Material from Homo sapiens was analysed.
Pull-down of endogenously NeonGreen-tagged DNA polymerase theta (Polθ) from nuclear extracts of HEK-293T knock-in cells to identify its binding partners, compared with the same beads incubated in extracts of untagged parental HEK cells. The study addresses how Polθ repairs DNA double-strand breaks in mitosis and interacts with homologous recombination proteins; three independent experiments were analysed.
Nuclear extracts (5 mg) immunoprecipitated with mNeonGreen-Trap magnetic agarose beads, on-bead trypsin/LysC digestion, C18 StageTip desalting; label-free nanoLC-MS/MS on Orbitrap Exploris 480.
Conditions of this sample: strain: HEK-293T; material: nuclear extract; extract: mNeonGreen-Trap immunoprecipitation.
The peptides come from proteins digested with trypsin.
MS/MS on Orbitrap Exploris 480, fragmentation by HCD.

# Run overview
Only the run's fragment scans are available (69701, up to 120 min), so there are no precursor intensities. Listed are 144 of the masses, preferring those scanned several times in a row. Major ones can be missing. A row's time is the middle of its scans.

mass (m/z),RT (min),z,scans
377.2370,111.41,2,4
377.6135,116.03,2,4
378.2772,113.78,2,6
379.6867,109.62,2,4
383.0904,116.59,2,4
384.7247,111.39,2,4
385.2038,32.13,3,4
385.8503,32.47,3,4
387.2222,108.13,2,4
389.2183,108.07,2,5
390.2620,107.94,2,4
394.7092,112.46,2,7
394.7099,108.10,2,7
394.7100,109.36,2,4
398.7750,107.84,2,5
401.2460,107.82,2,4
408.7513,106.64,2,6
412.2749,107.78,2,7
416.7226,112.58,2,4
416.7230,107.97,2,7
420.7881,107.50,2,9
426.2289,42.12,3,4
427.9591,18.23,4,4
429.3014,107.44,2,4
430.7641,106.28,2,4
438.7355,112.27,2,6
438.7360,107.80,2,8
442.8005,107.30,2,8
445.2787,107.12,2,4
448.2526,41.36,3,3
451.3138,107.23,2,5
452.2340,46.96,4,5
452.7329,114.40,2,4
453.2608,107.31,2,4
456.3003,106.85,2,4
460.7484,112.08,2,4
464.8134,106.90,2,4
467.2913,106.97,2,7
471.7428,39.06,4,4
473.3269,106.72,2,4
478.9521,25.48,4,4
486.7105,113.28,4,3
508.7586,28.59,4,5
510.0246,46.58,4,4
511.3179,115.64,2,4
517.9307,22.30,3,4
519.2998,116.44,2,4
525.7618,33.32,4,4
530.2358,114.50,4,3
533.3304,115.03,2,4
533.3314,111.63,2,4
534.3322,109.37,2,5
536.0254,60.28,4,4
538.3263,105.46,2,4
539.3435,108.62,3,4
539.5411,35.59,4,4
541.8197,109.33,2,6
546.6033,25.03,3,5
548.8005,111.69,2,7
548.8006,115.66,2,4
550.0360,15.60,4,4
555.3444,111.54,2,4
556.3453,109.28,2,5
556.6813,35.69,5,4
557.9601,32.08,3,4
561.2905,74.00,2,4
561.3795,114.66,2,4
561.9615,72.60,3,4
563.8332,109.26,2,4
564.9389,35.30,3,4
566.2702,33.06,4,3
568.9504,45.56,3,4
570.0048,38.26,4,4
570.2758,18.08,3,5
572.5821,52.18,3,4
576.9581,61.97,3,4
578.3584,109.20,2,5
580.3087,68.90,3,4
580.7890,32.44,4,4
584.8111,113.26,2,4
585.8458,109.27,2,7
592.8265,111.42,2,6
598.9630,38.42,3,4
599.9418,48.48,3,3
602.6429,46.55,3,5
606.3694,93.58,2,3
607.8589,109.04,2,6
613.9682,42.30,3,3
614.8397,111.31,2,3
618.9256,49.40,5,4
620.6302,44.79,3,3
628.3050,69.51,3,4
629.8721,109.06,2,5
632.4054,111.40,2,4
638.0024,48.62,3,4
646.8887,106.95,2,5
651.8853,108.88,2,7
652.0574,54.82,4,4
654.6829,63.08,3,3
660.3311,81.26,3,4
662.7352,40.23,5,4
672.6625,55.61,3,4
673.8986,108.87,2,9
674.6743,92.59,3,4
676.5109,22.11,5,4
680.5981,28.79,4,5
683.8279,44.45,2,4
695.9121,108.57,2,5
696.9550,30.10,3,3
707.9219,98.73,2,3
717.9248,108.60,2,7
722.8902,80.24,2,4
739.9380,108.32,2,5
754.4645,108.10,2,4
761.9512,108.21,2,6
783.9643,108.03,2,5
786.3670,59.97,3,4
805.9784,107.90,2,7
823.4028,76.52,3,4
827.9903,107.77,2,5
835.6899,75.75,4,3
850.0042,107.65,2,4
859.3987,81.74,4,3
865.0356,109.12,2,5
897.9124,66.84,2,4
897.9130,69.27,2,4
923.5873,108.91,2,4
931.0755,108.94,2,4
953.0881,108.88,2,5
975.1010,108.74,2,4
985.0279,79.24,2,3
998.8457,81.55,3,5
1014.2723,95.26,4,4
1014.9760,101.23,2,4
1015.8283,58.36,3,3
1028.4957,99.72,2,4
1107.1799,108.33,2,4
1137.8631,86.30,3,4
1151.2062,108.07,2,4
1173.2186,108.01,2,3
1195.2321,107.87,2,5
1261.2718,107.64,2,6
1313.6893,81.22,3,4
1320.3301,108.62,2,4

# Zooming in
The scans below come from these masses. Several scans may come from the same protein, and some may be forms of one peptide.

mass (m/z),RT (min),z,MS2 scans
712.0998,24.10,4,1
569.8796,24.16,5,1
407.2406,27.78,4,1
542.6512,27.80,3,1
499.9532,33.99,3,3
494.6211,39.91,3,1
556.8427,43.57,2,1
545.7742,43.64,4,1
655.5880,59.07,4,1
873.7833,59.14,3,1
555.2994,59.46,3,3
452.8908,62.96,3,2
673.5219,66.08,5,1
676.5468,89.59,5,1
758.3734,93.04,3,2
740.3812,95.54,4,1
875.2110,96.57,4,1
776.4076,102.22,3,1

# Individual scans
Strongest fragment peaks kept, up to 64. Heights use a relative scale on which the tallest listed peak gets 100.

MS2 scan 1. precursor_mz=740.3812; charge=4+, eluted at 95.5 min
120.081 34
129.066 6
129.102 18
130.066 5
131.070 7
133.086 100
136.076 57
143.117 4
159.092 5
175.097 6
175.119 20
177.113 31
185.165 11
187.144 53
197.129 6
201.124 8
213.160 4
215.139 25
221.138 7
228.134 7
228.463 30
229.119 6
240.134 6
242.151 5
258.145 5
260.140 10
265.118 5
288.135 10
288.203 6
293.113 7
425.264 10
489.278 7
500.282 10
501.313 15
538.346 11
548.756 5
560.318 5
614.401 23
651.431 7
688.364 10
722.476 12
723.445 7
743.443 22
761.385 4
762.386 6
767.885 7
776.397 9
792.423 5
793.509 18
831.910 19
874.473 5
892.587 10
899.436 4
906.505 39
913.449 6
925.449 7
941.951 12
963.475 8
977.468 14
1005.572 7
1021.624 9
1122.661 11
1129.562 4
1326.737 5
Likeliest peptide: TWSEKDLRELFEQYGAVYEINVLR [very high]
Fragment assignments: immonium F = 120.081, immonium Y = 136.076, immonium W = 159.092, y1 = 175.119, int GAV = 228.134, a2 = 260.140, b2 = 288.135, y2 = 288.203, y4 = 501.313, y5 = 614.401, y6 = 743.443, b12++ = 767.885, y19+++ = 776.397, b13++ = 831.910, y7 = 906.505, b14++ = 913.449, b15++ = 941.951, y16-NH3++ = 963.475, b16++ = 977.468, y8 = 1005.572

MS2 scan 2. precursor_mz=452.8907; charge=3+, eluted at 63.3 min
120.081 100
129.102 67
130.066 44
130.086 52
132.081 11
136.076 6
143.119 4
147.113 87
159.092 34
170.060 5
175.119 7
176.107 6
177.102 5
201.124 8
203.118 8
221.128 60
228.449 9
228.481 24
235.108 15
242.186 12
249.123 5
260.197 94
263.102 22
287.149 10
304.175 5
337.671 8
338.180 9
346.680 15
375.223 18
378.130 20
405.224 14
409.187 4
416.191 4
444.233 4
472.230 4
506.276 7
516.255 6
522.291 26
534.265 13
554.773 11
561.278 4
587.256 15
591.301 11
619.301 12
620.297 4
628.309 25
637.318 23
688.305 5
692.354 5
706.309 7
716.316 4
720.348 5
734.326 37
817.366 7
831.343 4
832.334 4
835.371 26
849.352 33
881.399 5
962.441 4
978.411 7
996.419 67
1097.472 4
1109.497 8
Likeliest peptide: TFREWDFDLK [very high]
Fragment assignments: immonium F = 120.081, y1-H2O = 129.102, y1-NH3 = 130.086, y1 = 147.113, immonium W = 159.092, b3++ = 203.118, a2 = 221.128, int DF-CO = 235.108, y2-H2O = 242.186, b2 = 249.123, y2 = 260.197, int DF = 263.102, int FR = 304.175, y3 = 375.223, int DFD = 378.130, b3 = 405.224, b6-H2O++ = 409.187, int REW = 472.230, a4 = 506.276, b4-H2O = 516.255, y4 = 522.291, b4 = 534.265, y8++ = 554.773, int REWD = 587.256, y5-H2O = 619.301, y5-NH3 = 620.297, y9++ = 628.309, y5 = 637.318, a5 = 692.354, b5 = 720.348, b6-H2O = 817.366, b6 = 835.371, b8 = 1097.472

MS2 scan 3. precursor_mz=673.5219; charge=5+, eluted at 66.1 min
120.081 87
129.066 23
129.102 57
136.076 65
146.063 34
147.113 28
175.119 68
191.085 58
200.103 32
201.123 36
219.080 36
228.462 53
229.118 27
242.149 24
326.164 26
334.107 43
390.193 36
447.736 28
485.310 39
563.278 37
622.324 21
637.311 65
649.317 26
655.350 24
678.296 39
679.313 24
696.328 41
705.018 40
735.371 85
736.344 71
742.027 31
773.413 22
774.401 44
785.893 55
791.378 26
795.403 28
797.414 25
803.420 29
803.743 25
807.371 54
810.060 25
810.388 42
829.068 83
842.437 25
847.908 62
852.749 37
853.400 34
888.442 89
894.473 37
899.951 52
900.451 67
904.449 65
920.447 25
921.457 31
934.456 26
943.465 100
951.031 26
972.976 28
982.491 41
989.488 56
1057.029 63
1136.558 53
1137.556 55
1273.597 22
Likeliest peptide: AQHGDGLGAAGGEEPAHICVECGEGFVQGAALRR picked at isotope +1 [high]
Fragment assignments: immonium F = 120.081, y1 = 175.119, b2 = 200.103, int LGA = 242.149, y12-NH3++ = 622.324, b7 = 679.313, y20+++ = 705.018, b8 = 736.344, b9 = 807.371, y23+++ = 810.060, y23+++ M+1 = 810.388, y24+++ = 829.068, y16++ = 847.908, y25+++ = 852.749, y17++ = 904.449, y18++ = 972.976, y20++ = 1057.029

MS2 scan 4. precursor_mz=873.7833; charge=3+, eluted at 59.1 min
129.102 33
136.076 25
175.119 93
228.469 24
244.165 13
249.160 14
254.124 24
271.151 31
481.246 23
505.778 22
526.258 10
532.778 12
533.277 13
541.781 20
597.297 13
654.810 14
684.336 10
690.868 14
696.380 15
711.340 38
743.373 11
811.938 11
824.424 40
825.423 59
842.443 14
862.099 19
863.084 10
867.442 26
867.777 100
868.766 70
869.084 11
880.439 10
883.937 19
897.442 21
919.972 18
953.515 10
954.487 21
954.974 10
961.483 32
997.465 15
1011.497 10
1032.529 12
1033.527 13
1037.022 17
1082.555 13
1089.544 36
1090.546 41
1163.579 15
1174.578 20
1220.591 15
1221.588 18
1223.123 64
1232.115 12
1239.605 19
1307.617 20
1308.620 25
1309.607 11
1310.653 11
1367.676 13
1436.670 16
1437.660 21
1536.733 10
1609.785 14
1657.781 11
Likeliest peptide: YLNRFSSELEQIELHNSIRDR [high]
Fragment assignments: immonium Y = 136.076, y1 = 175.119, a2 = 249.160, y8++ = 505.778, b11++ = 684.336, y11++ = 690.868, y6-NH3 = 743.373, y13++ = 811.938, y14-H2O++ = 867.442, precursor-H2O+++ = 867.777, y7-NH3 = 880.439, y15++ = 919.972, y16-H2O++ = 954.487, y16-NH3++ = 954.974, b8 = 997.465, y17++ = 1037.022, y19-NH3++ = 1163.579, b10-H2O = 1221.588, b20++ = 1223.123, b10 = 1239.605, b11 = 1367.676, b13 = 1609.785
Apparently also in the isolation window: NRPGSALEKEVESMGAHLNAYSTR, 3+, precursor 873.10. Ions: b2 = 271.151, y5 = 597.297, b7 = 696.380, y6 = 711.340, y7 = 824.424, b8 = 825.423, b9 = 953.515, y8 = 961.483, y9 = 1032.529, b10 = 1082.555, y10 = 1089.544, y11 = 1220.591, y12 = 1307.617

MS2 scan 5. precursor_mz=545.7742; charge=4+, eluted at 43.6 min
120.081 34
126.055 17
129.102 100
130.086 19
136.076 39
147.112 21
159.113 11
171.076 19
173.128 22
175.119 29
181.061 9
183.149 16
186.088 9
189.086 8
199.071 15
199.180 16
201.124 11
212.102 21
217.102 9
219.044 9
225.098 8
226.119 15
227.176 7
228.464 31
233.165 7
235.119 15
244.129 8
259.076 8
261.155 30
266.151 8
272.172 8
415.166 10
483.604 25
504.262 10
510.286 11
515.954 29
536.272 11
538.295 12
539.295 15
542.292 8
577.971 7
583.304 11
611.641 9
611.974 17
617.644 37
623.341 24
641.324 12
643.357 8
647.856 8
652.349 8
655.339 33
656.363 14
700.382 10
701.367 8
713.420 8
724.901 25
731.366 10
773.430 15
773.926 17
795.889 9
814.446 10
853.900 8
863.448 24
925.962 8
Likeliest peptide: ESLCDSPHQNLSRPLLENK [very high]
Fragment assignments: y1-H2O = 129.102, y1-NH3 = 130.086, y1 = 147.112, a2 = 189.086, b2-H2O = 199.071, y2-NH3 = 244.129, y2 = 261.155, b4-H2O = 415.166, y12+++ = 483.604, y13+++ = 515.954, y15+++ = 583.304, y16+++ = 617.644, y11-NH3++ = 647.856, y17+++ = 655.339, y6 = 713.420, y12++ = 724.901, y13++ = 773.430, y13++ M+1 = 773.926, y16++ = 925.962

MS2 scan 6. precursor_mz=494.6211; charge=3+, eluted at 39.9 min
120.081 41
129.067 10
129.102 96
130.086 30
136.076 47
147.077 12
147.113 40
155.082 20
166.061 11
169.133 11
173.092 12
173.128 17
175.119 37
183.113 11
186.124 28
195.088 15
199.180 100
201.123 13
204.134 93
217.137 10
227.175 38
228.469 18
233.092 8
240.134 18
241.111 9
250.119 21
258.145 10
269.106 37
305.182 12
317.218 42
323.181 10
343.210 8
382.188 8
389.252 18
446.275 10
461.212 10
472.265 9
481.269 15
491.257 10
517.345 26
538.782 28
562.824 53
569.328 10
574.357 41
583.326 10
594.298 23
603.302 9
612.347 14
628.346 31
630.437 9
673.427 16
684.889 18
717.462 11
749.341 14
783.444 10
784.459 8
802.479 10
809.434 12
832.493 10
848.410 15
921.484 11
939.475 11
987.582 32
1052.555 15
Likeliest peptide: LLMHGKEVGSIIGK [very high]
Fragment assignments: y1-H2O = 129.102, y1-NH3 = 130.086, y1 = 147.113, int SI-CO = 173.128, int SI-H2O = 183.113, y2-H2O = 186.124, int HG = 195.088, a2 = 199.180, int SI = 201.123, y2 = 204.134, b2 = 227.175, int KE-H2O = 240.134, int MH-CO = 241.111, int KE = 258.145, int MH = 269.106, y3 = 317.218, int HGK = 323.181, int LMH = 382.188, y11++ = 562.824, y6 = 574.357, b11++ = 583.326, y12++ = 628.346, y7 = 673.427, y13++ = 684.889, y8-H2O = 784.459, b7 = 809.434, y10 = 987.582, b10 = 1052.555

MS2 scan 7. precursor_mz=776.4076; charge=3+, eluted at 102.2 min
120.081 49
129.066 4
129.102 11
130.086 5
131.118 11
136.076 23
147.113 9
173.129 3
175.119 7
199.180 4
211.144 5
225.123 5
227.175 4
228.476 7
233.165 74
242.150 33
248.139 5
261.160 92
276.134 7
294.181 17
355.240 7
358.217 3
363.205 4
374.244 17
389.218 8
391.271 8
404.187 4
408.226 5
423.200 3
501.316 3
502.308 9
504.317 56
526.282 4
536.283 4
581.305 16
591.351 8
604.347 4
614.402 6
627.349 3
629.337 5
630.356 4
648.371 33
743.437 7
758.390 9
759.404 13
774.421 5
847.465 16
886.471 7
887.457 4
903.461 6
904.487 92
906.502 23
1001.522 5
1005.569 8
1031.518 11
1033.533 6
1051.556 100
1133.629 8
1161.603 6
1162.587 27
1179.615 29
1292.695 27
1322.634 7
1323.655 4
Relative to scan 1, this peptide measures about 631.29 Da lighter. Shared peaks include scan 1's y1, y4, y5, y6, y7 and y8.
Likeliest peptide: DLRELFEQYGAVYEINVLR [very high]
Fragment assignments: immonium F = 120.081, immonium Y = 136.076, y1 = 175.119, y4 = 501.316, y5 = 614.402, b5 = 627.349, y6 = 743.437, b6 = 774.421, b7 = 903.461, y7 = 906.502, y8 = 1005.569, b8 = 1031.518, y10 = 1133.629, b11 = 1322.634

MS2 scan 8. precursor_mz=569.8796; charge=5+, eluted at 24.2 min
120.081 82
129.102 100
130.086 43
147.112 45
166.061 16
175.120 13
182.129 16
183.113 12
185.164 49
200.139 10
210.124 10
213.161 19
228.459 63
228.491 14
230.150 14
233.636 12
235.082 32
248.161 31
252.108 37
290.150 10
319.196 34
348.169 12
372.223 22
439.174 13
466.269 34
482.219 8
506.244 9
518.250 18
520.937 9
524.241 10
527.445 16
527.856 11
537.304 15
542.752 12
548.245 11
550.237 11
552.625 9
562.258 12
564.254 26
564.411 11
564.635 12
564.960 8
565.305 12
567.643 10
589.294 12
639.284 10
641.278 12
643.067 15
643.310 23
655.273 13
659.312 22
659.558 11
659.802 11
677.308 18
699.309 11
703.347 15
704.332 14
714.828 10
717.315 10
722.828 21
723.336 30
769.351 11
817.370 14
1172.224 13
Likeliest peptide: VLPGM(ox)HHPIQM(ox)KPADSEKNNAVEDR [high]
Fragment assignments: y1 = 175.120, a2 = 185.164, b2 = 213.161, y2 = 290.150, y13+++ = 482.219, y4 = 518.250, y5 = 589.294, y6 = 703.347, y13++ = 722.828, y13++ M+1 = 723.336, y7 = 817.370

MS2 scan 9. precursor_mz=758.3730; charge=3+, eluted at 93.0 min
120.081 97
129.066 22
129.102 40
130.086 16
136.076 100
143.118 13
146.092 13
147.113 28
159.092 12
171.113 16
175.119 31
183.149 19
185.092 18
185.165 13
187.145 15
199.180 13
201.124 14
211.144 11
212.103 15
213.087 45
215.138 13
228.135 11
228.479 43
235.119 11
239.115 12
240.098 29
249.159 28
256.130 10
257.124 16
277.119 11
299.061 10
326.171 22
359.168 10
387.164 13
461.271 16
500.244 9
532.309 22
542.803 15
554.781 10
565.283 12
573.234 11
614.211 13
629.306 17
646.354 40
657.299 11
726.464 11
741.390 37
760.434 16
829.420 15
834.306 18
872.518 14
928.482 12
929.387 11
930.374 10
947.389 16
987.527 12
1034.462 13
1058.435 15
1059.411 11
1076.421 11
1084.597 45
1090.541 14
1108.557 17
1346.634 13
Likeliest peptide: QQFEGYGLEIPDILNASNLK with an aluminium ion in place of three protons (+23.958 Da) (unlocalised) [high]
Fragment assignments: immonium F = 120.081, y1-H2O = 129.102, y1-NH3 = 130.086, immonium Y = 136.076, int GL-CO = 143.118, y1 = 147.113, int GL = 171.113, int IP-CO = 183.149, int PD-CO = 185.092, int IP = 211.144, int PD = 213.087, int LN = 228.135, b2-H2O = 239.115, b2-NH3 = 240.098, b2 = 257.124, int IPD = 326.171, b3-NH3 = 387.164, y4 = 461.271, y5 = 532.309, y10++ = 542.803, b5 = 614.211, y6 = 646.354, b7 = 834.306, y8 = 872.518, b8 = 947.389, b9-NH3 = 1059.411, b9 = 1076.421, y10 = 1084.597

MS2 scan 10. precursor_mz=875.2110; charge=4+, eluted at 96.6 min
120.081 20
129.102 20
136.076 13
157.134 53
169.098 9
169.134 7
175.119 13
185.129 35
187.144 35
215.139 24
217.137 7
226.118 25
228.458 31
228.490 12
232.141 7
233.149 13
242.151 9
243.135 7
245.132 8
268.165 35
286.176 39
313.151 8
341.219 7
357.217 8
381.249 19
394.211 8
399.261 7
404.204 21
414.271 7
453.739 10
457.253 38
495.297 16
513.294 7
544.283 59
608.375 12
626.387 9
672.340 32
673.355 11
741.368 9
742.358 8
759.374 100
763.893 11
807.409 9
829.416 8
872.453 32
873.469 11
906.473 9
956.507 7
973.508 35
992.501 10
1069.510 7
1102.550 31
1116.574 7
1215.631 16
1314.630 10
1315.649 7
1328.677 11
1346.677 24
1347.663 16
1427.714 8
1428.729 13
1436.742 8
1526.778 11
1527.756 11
Likeliest peptide: AITIAGVPQS(-h2o)VTECVKQICLVM(ox)LETLSQSPQGR [very low] / AITIAGVPQSVT(-h2o)ECVKQICLVM(ox)LETLSQSPQGR [very low] / AITIAGVPQSVTE(-h2o)CVKQICLVM(ox)LETLSQSPQGR [very low]
Fragment assignments (top candidate): a2 = 157.134, int S(-h2o)V = 169.098, y1 = 175.119, b2 = 185.129, int IT-CO = 187.144, int IT = 215.139, int PQ = 226.118, y2 = 232.141, int QI = 242.151, int LE = 243.135, b3-H2O = 268.165, b3 = 286.176, int QSP = 313.151, int IAGV = 341.219, b4-H2O = 381.249, int VPQS(-h2o) = 394.211, b4 = 399.261, y4 = 457.253, y5 = 544.283, b7-H2O = 608.375, b7 = 626.387, y6 = 672.340, y7-H2O = 741.368, y7 = 759.374, y8 = 872.453, y9 = 973.508, y10 = 1102.550, y20-NH3++ = 1116.574, y11 = 1215.631, y24-NH3++ = 1315.649, y26-H2O++ = 1427.714

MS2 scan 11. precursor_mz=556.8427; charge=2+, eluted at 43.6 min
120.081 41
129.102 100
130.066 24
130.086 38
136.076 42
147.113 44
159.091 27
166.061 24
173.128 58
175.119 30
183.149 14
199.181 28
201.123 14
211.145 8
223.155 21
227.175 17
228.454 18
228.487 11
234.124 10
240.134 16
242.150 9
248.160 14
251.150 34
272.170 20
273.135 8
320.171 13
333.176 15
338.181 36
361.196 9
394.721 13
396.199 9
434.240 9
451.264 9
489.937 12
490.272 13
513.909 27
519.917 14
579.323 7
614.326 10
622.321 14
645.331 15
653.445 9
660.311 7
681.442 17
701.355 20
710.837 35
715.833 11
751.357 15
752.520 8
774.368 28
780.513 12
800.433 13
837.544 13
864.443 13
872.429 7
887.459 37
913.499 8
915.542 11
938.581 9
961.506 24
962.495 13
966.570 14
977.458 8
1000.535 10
Likeliest peptide: ALRLNLVGEK [high]
Fragment assignments: y1-H2O = 129.102, y1-NH3 = 130.086, y1 = 147.113, y3 = 333.176, a6 = 653.445, b6 = 681.442, a7 = 752.520, b7 = 780.513, b8 = 837.544, a9 = 938.581, b9 = 966.570
Apparently also in the isolation window: SLHLQKPLESTWTK, 3+, precursor 556.64. Ions: b2 = 201.123, y2 = 248.160, b3 = 338.181, y3 = 434.240, b4 = 451.264, b5 = 579.323, y5 = 622.321, y7 = 864.443

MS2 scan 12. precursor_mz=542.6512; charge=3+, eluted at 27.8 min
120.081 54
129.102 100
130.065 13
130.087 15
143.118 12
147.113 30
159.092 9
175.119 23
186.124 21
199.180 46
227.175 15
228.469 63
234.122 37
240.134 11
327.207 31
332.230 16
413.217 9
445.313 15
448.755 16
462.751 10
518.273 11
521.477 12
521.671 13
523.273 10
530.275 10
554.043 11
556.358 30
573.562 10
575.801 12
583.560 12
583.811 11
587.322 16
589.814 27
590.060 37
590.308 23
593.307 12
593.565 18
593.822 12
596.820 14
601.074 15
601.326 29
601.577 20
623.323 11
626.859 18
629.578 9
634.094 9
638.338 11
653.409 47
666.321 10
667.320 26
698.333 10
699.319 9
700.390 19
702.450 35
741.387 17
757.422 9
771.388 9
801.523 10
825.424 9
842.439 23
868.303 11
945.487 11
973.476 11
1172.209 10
Against scan 6, the neutral mass is about 144.09 Da heavier. Shared peaks include that scan's b2 and y1. Moved by the same mass, divided by the ion's charge: that scan's y12++ to 700.390 (y13++ here).
Likeliest peptide: LLM(ox)HGKEVGSIIGKK [high]
Fragment assignments: y1-H2O = 129.102, y1-NH3 = 130.087, y1 = 147.113, a2 = 199.180, b2 = 227.175, y3 = 332.230, b7++ = 413.217, y4 = 445.313, b8++ = 462.751, y13++ = 700.390, y7 = 702.450, y8 = 801.523, b7 = 825.424

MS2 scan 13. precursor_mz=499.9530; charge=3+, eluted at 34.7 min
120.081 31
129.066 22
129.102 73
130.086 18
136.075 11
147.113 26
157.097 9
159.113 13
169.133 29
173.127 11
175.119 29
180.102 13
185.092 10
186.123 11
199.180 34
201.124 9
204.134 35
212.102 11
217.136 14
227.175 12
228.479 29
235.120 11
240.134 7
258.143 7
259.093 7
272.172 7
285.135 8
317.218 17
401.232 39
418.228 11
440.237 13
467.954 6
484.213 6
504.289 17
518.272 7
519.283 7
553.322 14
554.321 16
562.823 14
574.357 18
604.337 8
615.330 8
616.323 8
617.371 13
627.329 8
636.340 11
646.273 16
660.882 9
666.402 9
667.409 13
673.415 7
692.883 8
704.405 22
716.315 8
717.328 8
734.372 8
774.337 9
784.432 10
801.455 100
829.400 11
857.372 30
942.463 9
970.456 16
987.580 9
Relative to scan 6, the neutral mass is about 16.00 Da heavier. The peaks in common include that scan's b2, y1, y2, y3, y6, y10 and y11++. Shifted by that mass, divided by the ion's charge: that scan's y12++ to 636.340, y13++ to 692.883.
Likeliest peptide: LLM(ox)HGKEVGSIIGK [very high]
Fragment assignments: y1-H2O = 129.102, y1-NH3 = 130.086, y1 = 147.113, y3++ = 159.113, y2-H2O = 186.123, a2 = 199.180, y2 = 204.134, b2 = 227.175, int GSI-H2O = 240.134, int GSI = 258.143, y3 = 317.218, b5-CH4SO = 504.289, y11++ = 562.823, y6 = 574.357, y12++ = 636.340, y13-CH4SO++ = 660.882, y13++ = 692.883, y10 = 987.580

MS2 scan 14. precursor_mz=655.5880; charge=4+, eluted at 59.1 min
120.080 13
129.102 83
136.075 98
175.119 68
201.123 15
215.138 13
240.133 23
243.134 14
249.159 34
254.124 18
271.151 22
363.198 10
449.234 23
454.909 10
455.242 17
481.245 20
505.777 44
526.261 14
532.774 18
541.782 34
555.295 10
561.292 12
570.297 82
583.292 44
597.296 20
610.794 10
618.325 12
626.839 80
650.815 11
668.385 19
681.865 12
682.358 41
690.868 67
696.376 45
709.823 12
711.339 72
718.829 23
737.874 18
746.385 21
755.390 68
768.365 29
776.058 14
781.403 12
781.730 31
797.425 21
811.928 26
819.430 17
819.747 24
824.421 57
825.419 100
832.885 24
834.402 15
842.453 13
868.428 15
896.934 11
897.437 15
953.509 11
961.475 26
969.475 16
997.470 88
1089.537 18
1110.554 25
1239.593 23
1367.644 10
Same neutral mass as scan 4, at another charge and at about the same time. The peaks in common include that scan's b8, b10, y1, y8++, y11++ and y13++.
Likeliest peptide: YLNRFSSELEQIELHNSIRDR [very high]
Fragment assignments: immonium F = 120.080, immonium Y = 136.075, y1 = 175.119, int SI = 201.123, int EL-CO = 215.138, int EL = 243.134, a2 = 249.159, a3 = 363.198, y7++ = 449.234, y8++ = 505.777, y9-H2O++ = 561.292, y9++ = 570.297, y10-NH3++ = 618.325, y10++ = 626.839, y11-H2O++ = 681.865, y11-NH3++ = 682.358, y11++ = 690.868, y12-H2O++ = 746.385, y12++ = 755.390, b6 = 781.403, y19+++ = 781.730, y13++ = 811.928, y20+++ = 819.430, b7 = 868.428, a8 = 969.475, b8 = 997.470, b9 = 1110.554, b10 = 1239.593, b11 = 1367.644
Apparently also in the isolation window: NRPGSALEKEVESMGAHLNAYSTR, 4+, precursor 655.08. Ions: b2 = 271.151, y4 = 526.261, b6 = 583.292, y5 = 597.296, b7 = 696.376, y6 = 711.339, y7 = 824.421, b8 = 825.419, b9 = 953.509, y10 = 1089.537

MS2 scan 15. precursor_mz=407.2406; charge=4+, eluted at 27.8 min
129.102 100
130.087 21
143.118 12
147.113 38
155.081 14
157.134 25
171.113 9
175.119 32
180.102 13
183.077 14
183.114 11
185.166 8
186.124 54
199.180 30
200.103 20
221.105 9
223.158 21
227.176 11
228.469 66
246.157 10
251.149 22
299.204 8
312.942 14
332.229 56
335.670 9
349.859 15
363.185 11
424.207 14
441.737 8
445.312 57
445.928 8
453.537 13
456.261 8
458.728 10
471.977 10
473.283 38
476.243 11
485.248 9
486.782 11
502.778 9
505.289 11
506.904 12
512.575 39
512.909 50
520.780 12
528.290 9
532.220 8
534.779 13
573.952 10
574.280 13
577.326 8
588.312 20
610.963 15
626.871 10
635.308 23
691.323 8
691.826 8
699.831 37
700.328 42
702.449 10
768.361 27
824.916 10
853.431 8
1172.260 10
The same neutral mass as scan 12, at another charge and at about the same time. The peaks in common include that scan's b2, y1, y3, y4 and y7.
Likeliest peptide: LLM(ox)HGKEVGSIIGKK [very high]
Fragment assignments: y1-H2O = 129.102, y1-NH3 = 130.087, y1 = 147.113, a2 = 199.180, y4++ = 223.158, b2 = 227.176, y3 = 332.229, y4 = 445.312, b10++ = 534.779, y12++ = 626.871, y7 = 702.449

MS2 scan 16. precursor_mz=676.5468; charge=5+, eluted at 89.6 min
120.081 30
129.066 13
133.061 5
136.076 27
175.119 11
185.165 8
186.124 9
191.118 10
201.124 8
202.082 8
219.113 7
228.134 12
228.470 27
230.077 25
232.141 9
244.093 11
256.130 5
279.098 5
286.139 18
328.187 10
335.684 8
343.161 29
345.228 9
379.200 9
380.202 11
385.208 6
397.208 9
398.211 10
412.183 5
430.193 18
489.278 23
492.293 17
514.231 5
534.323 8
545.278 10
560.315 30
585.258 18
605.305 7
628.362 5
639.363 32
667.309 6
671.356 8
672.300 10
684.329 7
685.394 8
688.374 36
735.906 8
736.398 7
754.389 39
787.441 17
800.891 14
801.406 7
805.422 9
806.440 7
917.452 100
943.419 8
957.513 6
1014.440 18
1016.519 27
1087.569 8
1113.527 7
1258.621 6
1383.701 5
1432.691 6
Likeliest peptide: AFAMIIDKLEEDINSSMTNSTAASRPPVTLR [low]
Fragment assignments: immonium F = 120.081, y1 = 175.119, y3-H2O++ = 186.124, a2 = 191.118, b2 = 219.113, y10++ = 534.323, y12++ = 628.362, y14++ = 735.906
Apparently also in the isolation window: NDLSPASSGNAVYDFFIGR, 3+, precursor 677.33. Ions: b2 = 230.077, y2 = 232.141, b3 = 343.161, y3 = 345.228, b4 = 430.193, y4 = 492.293, y5 = 639.363, y6 = 754.389, y7 = 917.452, b10 = 943.419, y8 = 1016.519, b12 = 1113.527, y11 = 1258.621, y13 = 1432.691

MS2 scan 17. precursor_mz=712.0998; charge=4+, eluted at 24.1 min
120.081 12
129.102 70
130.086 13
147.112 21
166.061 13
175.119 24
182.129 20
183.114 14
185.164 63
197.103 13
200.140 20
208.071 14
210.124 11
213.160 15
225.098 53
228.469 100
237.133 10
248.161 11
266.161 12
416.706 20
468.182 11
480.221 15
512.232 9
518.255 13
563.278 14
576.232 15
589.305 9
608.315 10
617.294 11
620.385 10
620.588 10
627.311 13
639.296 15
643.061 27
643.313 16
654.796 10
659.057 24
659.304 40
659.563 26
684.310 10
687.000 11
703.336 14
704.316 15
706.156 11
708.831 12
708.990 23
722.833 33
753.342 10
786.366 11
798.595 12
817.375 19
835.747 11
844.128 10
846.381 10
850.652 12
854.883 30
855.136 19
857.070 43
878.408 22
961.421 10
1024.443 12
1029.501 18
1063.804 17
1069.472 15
The same neutral mass as scan 8, in a different charge state and at about the same time. Recurring here: scan 8's b2, y1, y4, y6, y7 and y13++.
Likeliest peptide: VLPGM(ox)HHPIQM(ox)KPADSEKNNAVEDR [high]
Fragment assignments: y1 = 175.119, a2 = 185.164, b2 = 213.160, y4 = 518.255, y23++++ = 659.057, y23++++ M+1 = 659.304, y6 = 703.336, y13++ = 722.833, y7 = 817.375, y23+++ = 878.408, y18++ = 1029.501

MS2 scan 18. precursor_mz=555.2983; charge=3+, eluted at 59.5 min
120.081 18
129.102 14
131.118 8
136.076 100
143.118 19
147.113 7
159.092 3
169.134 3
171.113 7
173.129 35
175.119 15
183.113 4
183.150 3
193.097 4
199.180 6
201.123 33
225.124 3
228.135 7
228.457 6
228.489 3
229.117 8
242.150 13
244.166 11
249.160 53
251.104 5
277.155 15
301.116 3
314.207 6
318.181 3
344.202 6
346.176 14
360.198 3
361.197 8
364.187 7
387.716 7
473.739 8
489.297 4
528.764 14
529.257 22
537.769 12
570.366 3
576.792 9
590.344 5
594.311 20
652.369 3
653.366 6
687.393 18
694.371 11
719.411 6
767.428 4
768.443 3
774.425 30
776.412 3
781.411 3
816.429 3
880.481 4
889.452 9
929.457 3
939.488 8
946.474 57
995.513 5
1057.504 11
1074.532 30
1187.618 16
Likeliest peptide: LYSILQGDSPTKWR [very high]
Fragment assignments: immonium Y = 136.076, immonium W = 159.092, int SI-CO = 173.129, y1 = 175.119, int SI-H2O = 183.113, int SI = 201.123, int LQ = 242.150, a2 = 249.160, int YS = 251.104, b2 = 277.155, int QGD = 301.116, int SIL = 314.207, y5++ = 344.202, b3-H2O = 346.176, y2 = 361.197, b3 = 364.187, y6++ = 387.716, y8++ = 473.739, y3 = 489.297, y9-H2O++ = 528.764, y9-NH3++ = 529.257, y9++ = 537.769, y10++ = 594.311, y5 = 687.393, y12++ = 694.371, y6 = 774.425, y7 = 889.452, y8 = 946.474, y10 = 1187.618

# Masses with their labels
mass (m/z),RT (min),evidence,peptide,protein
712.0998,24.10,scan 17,VLPGM(ox)HHPIQM(ox)KPADSEKNNAVEDR,CELF1
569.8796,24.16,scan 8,VLPGM(ox)HHPIQM(ox)KPADSEKNNAVEDR,CELF1
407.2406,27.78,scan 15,LLM(ox)HGKEVGSIIGKK,PCBP1 (or a close relative)
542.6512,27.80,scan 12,LLM(ox)HGKEVGSIIGKK,PCBP1 (or a close relative)
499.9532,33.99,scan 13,LLM(ox)HGKEVGSIIGK,PCBP1 (or a close relative)
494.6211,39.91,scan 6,LLMHGKEVGSIIGK,PCBP1 (or a close relative)
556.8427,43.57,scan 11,ALRLNLVGEK,TMA16
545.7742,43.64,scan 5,ESLCDSPHQNLSRPLLENK,U2SURP
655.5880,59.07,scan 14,YLNRFSSELEQIELHNSIRDR,TMA16
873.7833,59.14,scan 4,YLNRFSSELEQIELHNSIRDR,TMA16
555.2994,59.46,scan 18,LYSILQGDSPTKWR,U2SURP
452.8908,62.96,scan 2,TFREWDFDLK,TMA16
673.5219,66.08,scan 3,AQHGDGLGAAGGEEPAHICVECGEGFVQGAALRR picked at isotope +1,ZNF787
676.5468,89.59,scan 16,AFAMIIDKLEEDINSSMTNSTAASRPPVTLR (uncertain),"PCBP1, if the peptide is right"
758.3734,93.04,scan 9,"QQFEGYGLEIPDILNASNLK and an aluminium ion in place of three protons (+23.958 Da), position not fixed by the fragments",TMA16
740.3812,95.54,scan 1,TWSEKDLRELFEQYGAVYEINVLR,CELF1
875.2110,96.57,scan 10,AITIAGVPQS(-h2o)VTECVKQICLVM(ox)LETLSQSPQGR (only a guess),"PCBP1, if the peptide is right"
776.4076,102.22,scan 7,DLRELFEQYGAVYEINVLR,CELF1

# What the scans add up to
- Scans 1, 7, 8 and 17: 3 peptides of CUGBP Elav-like family member 1 (CELF1, Q92879). These scans cover residues 26-49 and 84-108 of its 486 residues.
- Scans 2, 4, 9, 11 and 14: 4 peptides of Translation machinery-associated protein 16 (TMA16, Q96EY4). These scans cover residues 45-54, 81-101 and 122-151 of its 203 residues.
- Scans 5 and 18: 2 peptides of U2 snRNP-associated SURP motif-containing protein (U2SURP, O15042). These scans cover residues 62-80 and 477-490 of its 1029 residues.
- Scans 6, 12, 13 and 15: 2 peptides of Poly(rC)-binding protein 1 (PCBP1, Q15365). These scans cover residues 18-32 of its 356 residues. Each could also come from a close relative. Scans 10 and 16 may belong here too.